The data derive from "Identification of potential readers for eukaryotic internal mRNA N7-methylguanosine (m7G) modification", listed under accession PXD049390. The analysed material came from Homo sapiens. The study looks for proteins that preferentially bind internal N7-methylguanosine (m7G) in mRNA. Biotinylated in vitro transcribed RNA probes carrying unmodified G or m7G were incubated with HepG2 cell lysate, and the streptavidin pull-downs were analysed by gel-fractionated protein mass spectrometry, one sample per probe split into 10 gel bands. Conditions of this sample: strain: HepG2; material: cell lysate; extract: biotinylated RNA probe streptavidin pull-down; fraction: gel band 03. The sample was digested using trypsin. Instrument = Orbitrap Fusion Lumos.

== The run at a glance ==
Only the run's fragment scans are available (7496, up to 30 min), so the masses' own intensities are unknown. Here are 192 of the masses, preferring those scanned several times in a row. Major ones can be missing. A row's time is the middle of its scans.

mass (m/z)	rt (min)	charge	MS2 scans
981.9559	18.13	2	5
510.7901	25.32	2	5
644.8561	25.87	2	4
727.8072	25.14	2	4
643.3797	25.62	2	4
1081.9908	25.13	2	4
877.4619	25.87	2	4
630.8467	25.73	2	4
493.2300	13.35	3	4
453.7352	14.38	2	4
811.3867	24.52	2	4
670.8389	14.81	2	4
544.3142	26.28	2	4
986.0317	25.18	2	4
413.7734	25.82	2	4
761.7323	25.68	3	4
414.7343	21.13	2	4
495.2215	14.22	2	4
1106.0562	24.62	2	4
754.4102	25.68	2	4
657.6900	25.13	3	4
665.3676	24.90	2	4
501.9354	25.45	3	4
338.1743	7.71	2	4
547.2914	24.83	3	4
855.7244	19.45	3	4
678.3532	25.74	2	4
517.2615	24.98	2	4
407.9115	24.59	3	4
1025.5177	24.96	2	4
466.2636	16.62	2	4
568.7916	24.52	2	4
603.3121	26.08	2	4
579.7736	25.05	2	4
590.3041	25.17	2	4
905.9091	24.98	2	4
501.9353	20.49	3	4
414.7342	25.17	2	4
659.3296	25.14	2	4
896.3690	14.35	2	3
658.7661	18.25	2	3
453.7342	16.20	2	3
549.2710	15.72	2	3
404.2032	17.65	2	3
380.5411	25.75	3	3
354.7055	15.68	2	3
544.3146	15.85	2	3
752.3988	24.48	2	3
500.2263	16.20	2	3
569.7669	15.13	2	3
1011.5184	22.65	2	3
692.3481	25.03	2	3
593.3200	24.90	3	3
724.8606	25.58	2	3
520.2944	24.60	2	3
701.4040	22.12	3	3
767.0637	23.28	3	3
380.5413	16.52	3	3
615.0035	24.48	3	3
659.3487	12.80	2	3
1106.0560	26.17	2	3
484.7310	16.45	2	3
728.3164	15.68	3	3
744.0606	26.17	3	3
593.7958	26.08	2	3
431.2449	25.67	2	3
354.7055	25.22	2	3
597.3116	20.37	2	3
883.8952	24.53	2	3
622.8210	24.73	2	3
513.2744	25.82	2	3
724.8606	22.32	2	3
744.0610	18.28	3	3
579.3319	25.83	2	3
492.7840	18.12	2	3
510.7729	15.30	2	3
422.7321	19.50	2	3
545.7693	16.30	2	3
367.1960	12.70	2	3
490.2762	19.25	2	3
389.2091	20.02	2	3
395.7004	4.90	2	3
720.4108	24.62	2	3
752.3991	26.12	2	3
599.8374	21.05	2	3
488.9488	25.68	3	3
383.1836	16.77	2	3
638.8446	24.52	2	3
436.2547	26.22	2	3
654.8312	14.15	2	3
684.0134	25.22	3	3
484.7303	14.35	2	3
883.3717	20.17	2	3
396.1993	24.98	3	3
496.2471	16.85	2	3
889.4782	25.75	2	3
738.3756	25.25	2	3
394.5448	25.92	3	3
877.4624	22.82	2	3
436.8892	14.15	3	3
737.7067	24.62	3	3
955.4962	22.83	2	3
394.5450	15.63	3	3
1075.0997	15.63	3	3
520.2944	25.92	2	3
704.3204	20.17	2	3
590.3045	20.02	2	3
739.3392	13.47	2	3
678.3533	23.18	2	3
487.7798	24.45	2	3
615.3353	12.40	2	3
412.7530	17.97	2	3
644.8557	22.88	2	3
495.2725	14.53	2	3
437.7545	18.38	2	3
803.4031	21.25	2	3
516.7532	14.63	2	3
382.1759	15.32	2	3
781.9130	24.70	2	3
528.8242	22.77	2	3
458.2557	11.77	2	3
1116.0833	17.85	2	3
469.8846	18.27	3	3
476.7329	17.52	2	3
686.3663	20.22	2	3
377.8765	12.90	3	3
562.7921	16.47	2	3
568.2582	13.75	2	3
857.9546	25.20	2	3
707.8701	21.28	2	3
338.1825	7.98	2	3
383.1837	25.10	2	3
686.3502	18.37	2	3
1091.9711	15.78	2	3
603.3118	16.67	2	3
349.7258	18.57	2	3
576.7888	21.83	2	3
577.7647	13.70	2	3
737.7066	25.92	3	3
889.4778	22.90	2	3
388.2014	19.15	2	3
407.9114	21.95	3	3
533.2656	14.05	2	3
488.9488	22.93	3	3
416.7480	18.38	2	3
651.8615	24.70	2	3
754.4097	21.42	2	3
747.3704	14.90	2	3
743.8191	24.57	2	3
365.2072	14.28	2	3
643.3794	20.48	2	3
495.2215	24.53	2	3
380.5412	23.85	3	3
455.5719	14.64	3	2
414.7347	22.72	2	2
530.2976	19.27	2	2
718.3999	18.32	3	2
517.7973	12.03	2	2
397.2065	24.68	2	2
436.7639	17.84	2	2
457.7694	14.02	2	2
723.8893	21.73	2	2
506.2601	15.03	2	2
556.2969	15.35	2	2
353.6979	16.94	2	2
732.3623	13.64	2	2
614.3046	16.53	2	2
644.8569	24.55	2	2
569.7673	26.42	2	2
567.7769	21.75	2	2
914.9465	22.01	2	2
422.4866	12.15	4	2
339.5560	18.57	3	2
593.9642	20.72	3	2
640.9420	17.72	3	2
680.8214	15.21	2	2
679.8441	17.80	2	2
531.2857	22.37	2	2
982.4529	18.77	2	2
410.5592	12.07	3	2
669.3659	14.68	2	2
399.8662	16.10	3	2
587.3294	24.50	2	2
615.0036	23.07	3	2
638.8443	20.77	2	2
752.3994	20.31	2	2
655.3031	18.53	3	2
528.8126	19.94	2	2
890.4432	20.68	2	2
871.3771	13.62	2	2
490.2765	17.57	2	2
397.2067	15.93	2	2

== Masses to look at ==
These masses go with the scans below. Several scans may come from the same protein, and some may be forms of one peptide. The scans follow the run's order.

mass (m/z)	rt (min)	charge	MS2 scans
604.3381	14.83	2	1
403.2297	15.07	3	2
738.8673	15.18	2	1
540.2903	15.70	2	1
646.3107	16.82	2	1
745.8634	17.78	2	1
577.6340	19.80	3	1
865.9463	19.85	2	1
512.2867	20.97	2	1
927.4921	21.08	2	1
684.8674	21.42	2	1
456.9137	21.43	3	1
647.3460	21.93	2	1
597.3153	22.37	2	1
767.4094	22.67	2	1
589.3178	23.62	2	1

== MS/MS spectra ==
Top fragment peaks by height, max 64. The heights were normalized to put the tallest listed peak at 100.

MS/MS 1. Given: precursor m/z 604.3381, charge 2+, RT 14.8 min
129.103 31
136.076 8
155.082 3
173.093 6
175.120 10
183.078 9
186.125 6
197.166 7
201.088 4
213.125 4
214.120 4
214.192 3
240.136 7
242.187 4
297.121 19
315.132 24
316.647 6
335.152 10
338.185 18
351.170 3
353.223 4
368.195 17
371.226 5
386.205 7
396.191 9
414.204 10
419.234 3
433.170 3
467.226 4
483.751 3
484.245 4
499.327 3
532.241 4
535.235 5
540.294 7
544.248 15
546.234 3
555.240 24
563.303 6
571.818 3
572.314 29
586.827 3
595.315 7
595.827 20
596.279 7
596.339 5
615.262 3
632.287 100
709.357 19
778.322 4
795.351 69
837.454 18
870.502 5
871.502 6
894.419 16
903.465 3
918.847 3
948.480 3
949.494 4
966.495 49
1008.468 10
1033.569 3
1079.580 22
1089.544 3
Candidate peptides:
1) KIEKLEEYR (confidence 99%)
Source protein: Antiviral innate immune response receptor RIG-I (RIGI, O95786)
Annotation:
136.076	immonium Y
175.120	y1
214.192	a2
242.187	b2
338.185	y2
353.223	b3-H2O
371.226	b3
419.234	y6++
467.226	y3
483.751	y7++
499.327	b4
540.294	y8++
595.827	parent-NH3++
709.357	y5
837.454	y6
870.502	b7
871.502	b7 13C
948.480	y7-H2O
966.495	y7
1033.569	b8
1079.580	y8
Likely also present: EANVYPAEC[+57.0215]R [z=2] - b2 201.088, b3 315.132, y2 335.152, b4 414.204, y4 535.235, y5 632.287, y6 795.351, y7 894.419, y8 1008.468

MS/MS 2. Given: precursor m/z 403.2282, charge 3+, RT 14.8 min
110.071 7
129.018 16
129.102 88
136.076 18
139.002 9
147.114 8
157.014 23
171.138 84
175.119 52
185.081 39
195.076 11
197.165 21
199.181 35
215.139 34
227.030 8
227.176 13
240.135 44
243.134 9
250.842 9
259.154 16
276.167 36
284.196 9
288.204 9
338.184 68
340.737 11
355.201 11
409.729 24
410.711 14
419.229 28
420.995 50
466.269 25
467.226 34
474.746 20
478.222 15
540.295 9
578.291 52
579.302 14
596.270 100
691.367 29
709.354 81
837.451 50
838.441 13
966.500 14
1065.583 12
The same neutral mass as scan 1, in a different charge state and at about the same time. Recurring here: that scan's y1, y2, y3, y5, y6, y6++, y7 and y8++.
Candidate peptides:
1) KIEKLEEYR (confidence 99%)
Source protein: Antiviral innate immune response receptor RIG-I (RIGI, O95786)
Annotation:
136.076	immonium Y
175.119	y1
338.184	y2
410.711	y6-NH3++
419.229	y6++
467.226	y3
474.746	y7-H2O++
540.295	y8++
596.270	y4
709.354	y5
837.451	y6
966.500	y7

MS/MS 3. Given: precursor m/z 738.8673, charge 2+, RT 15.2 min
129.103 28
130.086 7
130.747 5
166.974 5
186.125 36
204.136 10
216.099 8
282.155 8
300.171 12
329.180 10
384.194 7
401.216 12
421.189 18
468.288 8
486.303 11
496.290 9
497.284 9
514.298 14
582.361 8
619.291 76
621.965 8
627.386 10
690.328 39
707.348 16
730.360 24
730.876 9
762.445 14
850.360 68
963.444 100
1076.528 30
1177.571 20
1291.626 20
Candidate peptides:
1) GKNTIIC[+57.0215]APTGC[+57.0215]GK (confidence 99%)
Source protein: Antiviral innate immune response receptor RIG-I (RIGI, O95786)
Annotation:
129.103	y1-H2O
130.086	y1-NH3
186.125	b2
204.136	y2
216.099	int. NT
282.155	b3-H2O
300.171	b3
384.194	b4-NH3
401.216	b4
421.189	y4
486.303	a5
496.290	b5-H2O
514.298	b5
619.291	y6
627.386	b6
690.328	y7
730.360	parent-NH3++
850.360	y8
963.444	y9
1076.528	y10
1177.571	y11
1291.626	y12

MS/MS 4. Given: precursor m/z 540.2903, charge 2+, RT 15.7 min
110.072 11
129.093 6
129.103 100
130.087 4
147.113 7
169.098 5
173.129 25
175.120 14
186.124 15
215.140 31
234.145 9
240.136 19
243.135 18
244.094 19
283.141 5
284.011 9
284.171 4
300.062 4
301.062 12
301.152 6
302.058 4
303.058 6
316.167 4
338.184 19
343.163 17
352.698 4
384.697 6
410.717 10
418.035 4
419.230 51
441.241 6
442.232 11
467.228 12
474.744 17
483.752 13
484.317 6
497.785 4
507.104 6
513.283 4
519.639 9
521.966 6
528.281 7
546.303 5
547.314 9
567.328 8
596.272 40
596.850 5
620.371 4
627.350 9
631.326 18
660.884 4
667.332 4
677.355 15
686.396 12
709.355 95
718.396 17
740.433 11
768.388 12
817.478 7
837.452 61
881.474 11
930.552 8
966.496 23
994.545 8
Compared with scan 1, this peptide measures about 128.10 Da lighter. Shared peaks include that scan's y1, y2, y3, y5, y6, y6++, y7 and y7++. Shifted by that mass: that scan's b3 to 243.135 (b2 here).
Candidate peptides:
1) IEKLEEYR (confidence 99%)
Source protein: Antiviral innate immune response receptor RIG-I (RIGI, O95786)
Annotation:
175.120	y1
215.140	a2
234.145	b4-NH3++
243.135	b2
338.184	y2
410.717	y6-NH3++
419.230	y6++
467.228	y3
474.744	y7-H2O++
483.752	y7++
484.317	b4
596.272	y4
709.355	y5
837.452	y6
966.496	y7
Likely also present: GKDQVVILHHM[+15.9949]LSK [z=3] - y1 147.113, b2 186.124, b3 301.152, b5 528.281, b6 627.350, y5 631.326, b7 740.433, y6 768.388, y7 881.474

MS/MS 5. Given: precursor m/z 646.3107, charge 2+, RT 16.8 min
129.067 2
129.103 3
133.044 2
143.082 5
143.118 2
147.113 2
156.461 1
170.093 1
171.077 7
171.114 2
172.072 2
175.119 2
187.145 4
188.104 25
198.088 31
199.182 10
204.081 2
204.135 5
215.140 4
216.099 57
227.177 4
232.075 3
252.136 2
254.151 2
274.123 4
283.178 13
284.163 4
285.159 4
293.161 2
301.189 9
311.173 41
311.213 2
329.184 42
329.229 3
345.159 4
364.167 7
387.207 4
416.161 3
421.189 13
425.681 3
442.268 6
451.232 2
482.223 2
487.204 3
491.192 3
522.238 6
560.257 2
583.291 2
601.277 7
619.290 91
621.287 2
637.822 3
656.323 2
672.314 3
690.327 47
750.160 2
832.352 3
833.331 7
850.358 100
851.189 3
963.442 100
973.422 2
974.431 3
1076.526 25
Relative to scan 3, the neutral mass is about 185.11 Da lighter. The peaks in common include scan 3's y2, y4, y6, y7, y8, y9 and y10. Shifted by that mass: scan 3's b4 to 216.099 (b2 here), b5 to 329.184 (b3 here), b6 to 442.268 (b4 here).
Candidate peptides:
1) NTIIC[+57.0215]APTGC[+57.0215]GK (confidence 99%)
Source protein: Antiviral innate immune response receptor RIG-I (RIGI, O95786)
Annotation:
129.103	y1-H2O
133.044	immonium C(cam)
147.113	y1
187.145	int. TI-CO
188.104	a2
198.088	b2-H2O
199.182	int. II-CO
204.081	int. C[+57.0215]A-CO
204.135	y2
215.140	int. TI
216.099	b2
227.177	int. II
232.075	int. C[+57.0215]A
274.123	int. IC[+57.0215]
301.189	a3
311.173	b3-H2O
329.184	b3
345.159	int. IC[+57.0215]A
364.167	y3
387.207	int. IIC[+57.0215]
416.161	int. PTGC[+57.0215]
421.189	y4
425.681	y8++
442.268	b4
482.223	y9++
522.238	y5
601.277	y6-H2O
619.290	y6
672.314	y7-H2O
690.327	y7
832.352	y8-H2O
833.331	y8-NH3
850.358	y8
963.442	y9
1076.526	y10

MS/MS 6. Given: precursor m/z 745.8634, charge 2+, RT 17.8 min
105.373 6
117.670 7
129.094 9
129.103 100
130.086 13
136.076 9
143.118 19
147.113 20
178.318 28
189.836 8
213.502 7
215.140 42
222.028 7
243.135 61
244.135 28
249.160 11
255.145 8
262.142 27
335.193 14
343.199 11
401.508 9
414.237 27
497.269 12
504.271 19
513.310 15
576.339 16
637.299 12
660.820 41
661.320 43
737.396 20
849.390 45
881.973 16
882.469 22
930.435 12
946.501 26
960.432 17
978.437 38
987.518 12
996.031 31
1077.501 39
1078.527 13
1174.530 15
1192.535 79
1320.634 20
Candidate peptides:
1) GIKDVETEDLEDK (confidence 99%)
Source protein: Antiviral innate immune response receptor RIG-I (RIGI, O95786)
Annotation:
129.103	y1-H2O
130.086	y1-NH3
143.118	a2
147.113	y1
215.140	int. LE-CO
243.135	int. LE
244.135	y2-H2O
262.142	y2
343.199	int. KDV
414.237	b4
504.271	y4
513.310	b5
660.820	y11++
661.320	y11++ 13C
849.390	y7
960.432	y8-H2O
978.437	y8
1077.501	y9
1174.530	y10-H2O
1192.535	y10
1320.634	y11

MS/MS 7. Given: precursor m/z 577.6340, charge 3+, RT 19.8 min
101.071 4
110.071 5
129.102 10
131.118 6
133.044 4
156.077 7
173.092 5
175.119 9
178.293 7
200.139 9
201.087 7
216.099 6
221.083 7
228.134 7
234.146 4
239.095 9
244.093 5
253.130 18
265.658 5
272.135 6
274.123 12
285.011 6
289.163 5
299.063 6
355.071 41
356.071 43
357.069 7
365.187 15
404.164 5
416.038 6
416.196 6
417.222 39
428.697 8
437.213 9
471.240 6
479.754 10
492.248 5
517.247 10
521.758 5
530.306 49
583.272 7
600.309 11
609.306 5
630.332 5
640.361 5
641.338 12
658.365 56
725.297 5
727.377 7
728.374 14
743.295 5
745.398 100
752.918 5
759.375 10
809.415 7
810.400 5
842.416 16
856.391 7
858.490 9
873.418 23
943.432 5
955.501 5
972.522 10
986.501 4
Candidate peptides:
1) IC[+57.0215]KDLENLSQIQNR (confidence 99%)
Source protein: Antiviral innate immune response receptor RIG-I (RIGI, O95786)
Annotation:
101.071	immonium Q
133.044	immonium C(cam)
175.119	y1
200.139	int. NL-CO
216.099	int. SQ
228.134	int. NL
244.093	int. EN
265.658	y4++
272.135	y2-NH3
274.123	b2
289.163	y2
404.164	int. C[+57.0215]KD
417.222	y3
428.697	b7-NH3++
437.213	b7++
517.247	b4
530.306	y4
630.332	b5
641.338	y5-NH3
658.365	y5
728.374	y6-NH3
745.398	y6
759.375	b6
809.415	y13++
856.391	b7-NH3
858.490	y7
873.418	b7
955.501	y8-NH3
972.522	y8
986.501	b8

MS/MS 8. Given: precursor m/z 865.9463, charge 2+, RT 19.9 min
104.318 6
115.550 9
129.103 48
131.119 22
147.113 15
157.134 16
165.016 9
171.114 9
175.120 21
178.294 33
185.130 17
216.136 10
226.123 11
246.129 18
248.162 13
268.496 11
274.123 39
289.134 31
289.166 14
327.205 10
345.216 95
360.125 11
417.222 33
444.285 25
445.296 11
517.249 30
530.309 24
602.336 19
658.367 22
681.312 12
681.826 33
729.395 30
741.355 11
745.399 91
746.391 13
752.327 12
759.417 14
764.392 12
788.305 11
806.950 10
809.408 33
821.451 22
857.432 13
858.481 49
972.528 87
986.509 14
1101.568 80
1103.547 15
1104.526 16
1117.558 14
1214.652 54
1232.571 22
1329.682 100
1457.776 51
Same neutral mass as scan 7, in a different charge state and at about the same time. Recurring here: that scan's y2, y3, y4, y5, y6, y7, y8 and y13++.
Candidate peptides:
1) IC[+57.0215]KDLENLSQIQNR (confidence 99%)
Source protein: Antiviral innate immune response receptor RIG-I (RIGI, O95786)
Annotation:
175.120	y1
246.129	a2
274.123	b2
289.134	int. C[+57.0215]K
289.166	y2
417.222	y3
517.249	b4
530.309	y4
658.367	y5
729.395	y12++
745.399	y6
809.408	y13++
857.432	parent-NH3++
858.481	y7
972.528	y8
986.509	b8
1101.568	y9
1214.652	y10
1329.682	y11
1457.776	y12

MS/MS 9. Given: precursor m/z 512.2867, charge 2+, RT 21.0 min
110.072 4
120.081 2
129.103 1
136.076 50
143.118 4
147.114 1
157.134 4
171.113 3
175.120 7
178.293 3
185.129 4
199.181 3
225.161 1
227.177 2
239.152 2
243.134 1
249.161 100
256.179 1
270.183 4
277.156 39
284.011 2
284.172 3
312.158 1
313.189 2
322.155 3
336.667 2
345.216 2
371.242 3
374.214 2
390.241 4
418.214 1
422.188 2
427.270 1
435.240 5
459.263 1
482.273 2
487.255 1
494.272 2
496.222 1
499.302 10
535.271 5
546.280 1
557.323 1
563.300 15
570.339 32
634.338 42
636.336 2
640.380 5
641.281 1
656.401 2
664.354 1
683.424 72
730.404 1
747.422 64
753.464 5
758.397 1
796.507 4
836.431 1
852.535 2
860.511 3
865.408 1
Candidate peptides:
1) YIIAQLM[+15.9949]R (confidence 99%)
Source protein: Antiviral innate immune response receptor RIG-I (RIGI, O95786)
Annotation:
136.076	immonium Y
157.134	int. IA-CO
175.120	y1
185.129	int. IA
199.181	int. II-CO
227.177	int. II
249.161	a2
277.156	b2
313.189	int. IAQ
322.155	y2
371.242	y3-CH4SO
374.214	y6++
390.241	b3
418.214	y3-NH3
435.240	y3
499.302	y4-CH4SO
563.300	y4
570.339	y5-CH4SO
634.338	y5
683.424	y6-CH4SO
747.422	y6
796.507	y7-CH4SO
860.511	y7

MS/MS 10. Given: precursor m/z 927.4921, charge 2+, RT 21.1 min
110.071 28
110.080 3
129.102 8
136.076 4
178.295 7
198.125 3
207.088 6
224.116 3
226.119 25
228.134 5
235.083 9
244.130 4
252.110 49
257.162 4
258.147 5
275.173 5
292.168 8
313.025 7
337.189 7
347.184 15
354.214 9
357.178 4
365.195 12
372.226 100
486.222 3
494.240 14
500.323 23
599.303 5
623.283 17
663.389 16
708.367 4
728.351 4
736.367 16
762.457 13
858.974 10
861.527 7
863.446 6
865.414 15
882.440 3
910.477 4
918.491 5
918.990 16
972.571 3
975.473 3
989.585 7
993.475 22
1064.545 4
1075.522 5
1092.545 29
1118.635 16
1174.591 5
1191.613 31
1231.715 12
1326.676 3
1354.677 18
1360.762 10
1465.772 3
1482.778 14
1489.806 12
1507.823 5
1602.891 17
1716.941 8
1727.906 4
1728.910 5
Candidate peptides:
1) HNLEELEQVVYKPQK (confidence 99%)
Source protein: Antiviral innate immune response receptor RIG-I (RIGI, O95786)
Annotation:
110.071	immonium H
129.102	y1-H2O
136.076	immonium Y
198.125	int. PQ-CO
224.116	a2
226.119	int. PQ
228.134	int. NL
235.083	b2-NH3
252.110	b2
257.162	y2-H2O
258.147	y2-NH3
275.173	y2
292.168	int. YK
347.184	b3-H2O
354.214	y3-H2O
357.178	int. NLE
365.195	b3
372.226	y3
486.222	int. NLEE
494.240	b4
500.323	y4
623.283	b5
663.389	y5
736.367	b6
762.457	y6
858.974	y14++
861.527	y7
865.414	b7
918.491	parent-H2O++
918.990	parent-NH3++
972.571	y8-NH3
975.473	b8-H2O
989.585	y8
993.475	b8
1064.545	a9
1075.522	b9-NH3
1092.545	b9
1118.635	y9
1174.591	b10-NH3
1191.613	b10
1231.715	y10
1326.676	a11
1354.677	b11
1360.762	y11
1482.778	b12
1489.806	y12
1602.891	y13
1716.941	y14

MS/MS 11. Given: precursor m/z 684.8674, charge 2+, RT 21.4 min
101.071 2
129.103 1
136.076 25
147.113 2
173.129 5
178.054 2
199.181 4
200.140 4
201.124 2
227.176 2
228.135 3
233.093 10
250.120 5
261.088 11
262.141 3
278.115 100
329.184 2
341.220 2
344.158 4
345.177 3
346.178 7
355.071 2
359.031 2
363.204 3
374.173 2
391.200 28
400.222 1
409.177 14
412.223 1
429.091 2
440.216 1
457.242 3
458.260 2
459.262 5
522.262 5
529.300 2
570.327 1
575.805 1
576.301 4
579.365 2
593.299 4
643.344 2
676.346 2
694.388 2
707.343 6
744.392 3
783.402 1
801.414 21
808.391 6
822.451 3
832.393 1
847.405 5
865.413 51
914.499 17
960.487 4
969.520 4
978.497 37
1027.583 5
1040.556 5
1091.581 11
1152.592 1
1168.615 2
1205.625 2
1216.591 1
Candidate peptides:
1) SLQAFQDYIRK (confidence 90%)
Source protein: Antiviral innate immune response receptor RIG-I (RIGI, O95786)
Annotation:
101.071	immonium Q
129.103	y1-H2O
136.076	immonium Y
147.113	y1
173.129	a2
201.124	b2
329.184	b3
400.222	b4
575.805	y9-H2O++
576.301	y9-NH3++
579.365	y4
694.388	y5
822.451	y6
969.520	y7
1040.556	y8
1168.615	y9
Likely also present: YNILGTNAIM[+15.9949]DK [z=2] - y2 262.141, b2 278.115, b3 391.200, y3 409.177, y4 522.262, y5 593.299, y6 707.343, y7 808.391, y8 865.413, y9 978.497, y10 1091.581, y11 1205.625

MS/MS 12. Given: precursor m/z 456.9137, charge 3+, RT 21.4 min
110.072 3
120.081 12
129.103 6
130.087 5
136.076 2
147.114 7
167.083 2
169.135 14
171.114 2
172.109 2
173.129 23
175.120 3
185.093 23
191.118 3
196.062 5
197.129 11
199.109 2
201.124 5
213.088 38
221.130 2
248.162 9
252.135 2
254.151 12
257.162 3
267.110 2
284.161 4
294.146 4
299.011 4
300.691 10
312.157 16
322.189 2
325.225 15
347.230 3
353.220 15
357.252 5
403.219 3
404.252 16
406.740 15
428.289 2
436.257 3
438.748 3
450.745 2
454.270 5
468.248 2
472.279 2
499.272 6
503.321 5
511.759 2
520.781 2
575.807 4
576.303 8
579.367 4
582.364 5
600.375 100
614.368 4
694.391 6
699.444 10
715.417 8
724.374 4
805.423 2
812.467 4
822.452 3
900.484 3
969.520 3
Same neutral mass as scan 11, at another charge and at about the same time. Recurring here: scan 11's b2, y1, y4, y5, y6 and y7.
Candidate peptides:
1) SLQAFQDYIRK (confidence 99%)
Source protein: Antiviral innate immune response receptor RIG-I (RIGI, O95786)
Annotation:
120.081	immonium F
129.103	y1-H2O
130.087	y1-NH3
136.076	immonium Y
147.114	y1
173.129	a2
201.124	b2
312.157	b3-NH3
403.219	y6-NH3++
520.781	y8++
575.807	y9-H2O++
576.303	y9-NH3++
579.367	y4
694.391	y5
805.423	y6-NH3
822.452	y6
969.520	y7

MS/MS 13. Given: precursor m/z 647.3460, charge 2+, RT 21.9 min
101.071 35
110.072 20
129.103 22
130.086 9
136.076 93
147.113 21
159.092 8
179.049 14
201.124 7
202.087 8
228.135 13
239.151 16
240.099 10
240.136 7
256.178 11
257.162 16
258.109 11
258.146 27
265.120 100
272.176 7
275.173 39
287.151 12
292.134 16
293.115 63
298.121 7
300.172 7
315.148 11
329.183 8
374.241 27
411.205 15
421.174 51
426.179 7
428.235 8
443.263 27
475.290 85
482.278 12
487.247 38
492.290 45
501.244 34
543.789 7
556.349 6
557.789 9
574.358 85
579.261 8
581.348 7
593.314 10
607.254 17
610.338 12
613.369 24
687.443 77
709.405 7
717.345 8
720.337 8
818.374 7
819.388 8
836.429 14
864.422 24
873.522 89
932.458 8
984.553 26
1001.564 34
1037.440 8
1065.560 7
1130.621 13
Candidate peptides:
1) YEQWIVTVQK (confidence 99%)
Source protein: Antiviral innate immune response receptor RIG-I (RIGI, O95786)
Annotation:
101.071	immonium Q
129.103	y1-H2O
130.086	y1-NH3
136.076	immonium Y
147.113	y1
159.092	immonium W
201.124	int. VT
228.135	int. VQ
240.099	int. EQ-H2O
257.162	y2-H2O
258.109	int. EQ
258.146	y2-NH3
265.120	a2
272.176	int. WI-CO
275.173	y2
287.151	int. QW-CO
293.115	b2
300.172	int. WI
315.148	int. QW
329.183	int. TVQ
374.241	y3
421.174	b3
475.290	y4
492.290	y8-H2O++
556.349	y5-H2O
574.358	y5
579.261	a4
607.254	b4
687.443	y6
720.337	b5
873.522	y7
984.553	y8-NH3
1130.621	y9

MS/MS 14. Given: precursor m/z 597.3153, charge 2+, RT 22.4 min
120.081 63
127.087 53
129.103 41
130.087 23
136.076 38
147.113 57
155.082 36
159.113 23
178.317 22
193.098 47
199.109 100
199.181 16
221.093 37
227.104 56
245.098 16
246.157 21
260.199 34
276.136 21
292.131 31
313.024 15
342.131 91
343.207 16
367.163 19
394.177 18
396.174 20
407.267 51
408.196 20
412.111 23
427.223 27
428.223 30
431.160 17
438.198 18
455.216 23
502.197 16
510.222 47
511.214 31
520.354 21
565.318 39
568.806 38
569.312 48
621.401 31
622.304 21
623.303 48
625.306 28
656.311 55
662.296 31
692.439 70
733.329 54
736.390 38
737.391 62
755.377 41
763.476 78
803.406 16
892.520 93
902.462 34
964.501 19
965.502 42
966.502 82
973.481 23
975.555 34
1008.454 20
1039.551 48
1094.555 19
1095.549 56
Candidate peptides:
1) GPM[+15.9949]EAATLFLK (confidence 99%)
Source protein: Antiviral innate immune response receptor RIG-I (RIGI, O95786)
Annotation:
120.081	immonium F
127.087	a2
129.103	y1-H2O
130.087	y1-NH3
147.113	y1
155.082	b2
260.199	y2
367.163	b4-CH4SO
407.267	y3
431.160	b4
438.198	b5-CH4SO
502.197	b5
520.354	y4
565.318	parent-CH4SO++
568.806	y10++
569.312	y10++ 13C
621.401	y5
692.439	y6
763.476	y7
892.520	y8
975.555	y9-CH4SO
1039.551	y9

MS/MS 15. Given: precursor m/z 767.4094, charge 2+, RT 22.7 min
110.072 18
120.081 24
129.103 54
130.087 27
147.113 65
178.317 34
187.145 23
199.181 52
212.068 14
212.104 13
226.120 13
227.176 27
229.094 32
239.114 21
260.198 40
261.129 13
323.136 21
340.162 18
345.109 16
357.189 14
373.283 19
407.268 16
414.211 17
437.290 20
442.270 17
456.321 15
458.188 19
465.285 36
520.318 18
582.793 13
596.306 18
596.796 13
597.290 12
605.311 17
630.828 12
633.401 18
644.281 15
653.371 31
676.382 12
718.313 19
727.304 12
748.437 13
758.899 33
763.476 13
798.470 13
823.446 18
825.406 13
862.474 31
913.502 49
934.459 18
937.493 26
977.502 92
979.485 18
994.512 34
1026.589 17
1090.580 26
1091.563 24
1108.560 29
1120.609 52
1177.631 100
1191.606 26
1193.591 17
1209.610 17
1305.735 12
Against scan 14, this peptide measures about 340.19 Da heavier. The peaks in common include that scan's y1, y2, y3 and y7.
Candidate peptides:
1) NNKGPMEAATLFLK (confidence 99%)
Source protein: Antiviral innate immune response receptor RIG-I (RIGI, O95786)
Annotation:
120.081	immonium F
129.103	y1-H2O
130.087	y1-NH3
147.113	y1
212.068	b2-NH3
229.094	b2
260.198	y2
340.162	b3-NH3
357.189	b3
407.268	y3
414.211	b4
653.371	y12++
758.899	parent-NH3++
763.476	y7
1120.609	y10
1177.631	y11
1305.735	y12
Likely also present: IITHPNFNGNTLDNDIM[+15.9949]LIK [z=3] - b2 227.176, y3 373.283, b4 465.285, y4 520.318, y5 633.401, b6 676.382, b7 823.446, y7 862.474, b8 937.493, y8 977.502, b9 994.512, y9 1090.580, b10 1108.560, b11 1209.610

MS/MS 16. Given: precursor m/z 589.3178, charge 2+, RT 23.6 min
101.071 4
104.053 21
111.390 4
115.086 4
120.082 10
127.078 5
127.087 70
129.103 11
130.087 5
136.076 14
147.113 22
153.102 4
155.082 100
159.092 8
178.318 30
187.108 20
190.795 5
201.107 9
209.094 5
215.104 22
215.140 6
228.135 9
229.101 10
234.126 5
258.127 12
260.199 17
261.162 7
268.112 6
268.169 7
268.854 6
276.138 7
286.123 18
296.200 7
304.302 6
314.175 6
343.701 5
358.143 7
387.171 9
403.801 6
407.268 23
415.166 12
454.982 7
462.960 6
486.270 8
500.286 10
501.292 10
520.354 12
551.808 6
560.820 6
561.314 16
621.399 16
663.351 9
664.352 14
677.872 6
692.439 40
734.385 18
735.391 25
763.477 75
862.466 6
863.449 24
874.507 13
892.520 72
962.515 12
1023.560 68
Compared with scan 14, the neutral mass is about 15.99 Da lighter. Recurring here: that scan's y1, y2, y3, y4, y5, y6, y7 and y8. Moved by the same mass: scan 14's b4 to 415.166, y9 to 1023.560.
Candidate peptides:
1) GPMEAATLFLK (confidence 99%)
Source protein: Antiviral innate immune response receptor RIG-I (RIGI, O95786)
Annotation:
104.053	immonium M
120.082	immonium F
127.087	a2
129.103	y1-H2O
130.087	y1-NH3
147.113	y1
155.082	b2
201.107	int. PM-CO
215.140	int. TL
229.101	int. PM
258.127	a3
260.199	y2
261.162	int. LF
268.112	b3-H2O
286.123	b3
358.143	int. PME
387.171	a4
407.268	y3
415.166	b4
520.354	y4
551.808	y10-H2O++
621.399	y5
692.439	y6
763.477	y7
874.507	y8-H2O
892.520	y8
1023.560	y9
Likely also present: DVVQAYPEVR [z=2] - b2 215.104, b3 314.175, y4 500.286, y5 663.351, y6 734.385

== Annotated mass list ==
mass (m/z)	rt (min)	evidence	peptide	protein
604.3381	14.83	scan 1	KIEKLEEYR	RIGI
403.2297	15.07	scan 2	KIEKLEEYR	RIGI
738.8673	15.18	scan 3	GKNTIIC[+57.0215]APTGC[+57.0215]GK	RIGI
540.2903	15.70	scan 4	IEKLEEYR	RIGI
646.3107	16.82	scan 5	NTIIC[+57.0215]APTGC[+57.0215]GK	RIGI
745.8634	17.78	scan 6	GIKDVETEDLEDK	RIGI
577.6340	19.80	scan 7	IC[+57.0215]KDLENLSQIQNR	RIGI
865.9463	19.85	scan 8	IC[+57.0215]KDLENLSQIQNR	RIGI
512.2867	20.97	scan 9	YIIAQLM[+15.9949]R	RIGI
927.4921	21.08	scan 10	HNLEELEQVVYKPQK	RIGI
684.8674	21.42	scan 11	SLQAFQDYIRK	RIGI
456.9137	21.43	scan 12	SLQAFQDYIRK	RIGI
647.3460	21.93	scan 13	YEQWIVTVQK	RIGI
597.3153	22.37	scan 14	GPM[+15.9949]EAATLFLK	RIGI
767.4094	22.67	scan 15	NNKGPMEAATLFLK	RIGI
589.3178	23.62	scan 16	GPMEAATLFLK	RIGI

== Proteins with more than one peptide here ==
- Scans 1, 2, 3, 4, 5, 6, 7, 8, 9, 10, 11, 12, 13, 14, 15 and 16: 12 peptides of Antiviral innate immune response receptor RIG-I (RIGI, O95786). These scans cover residues 8-18, 46-59, 96-104, 191-203, 257-270, 444-458, 473-480, 489-502 and 509-518 of its 925 residues.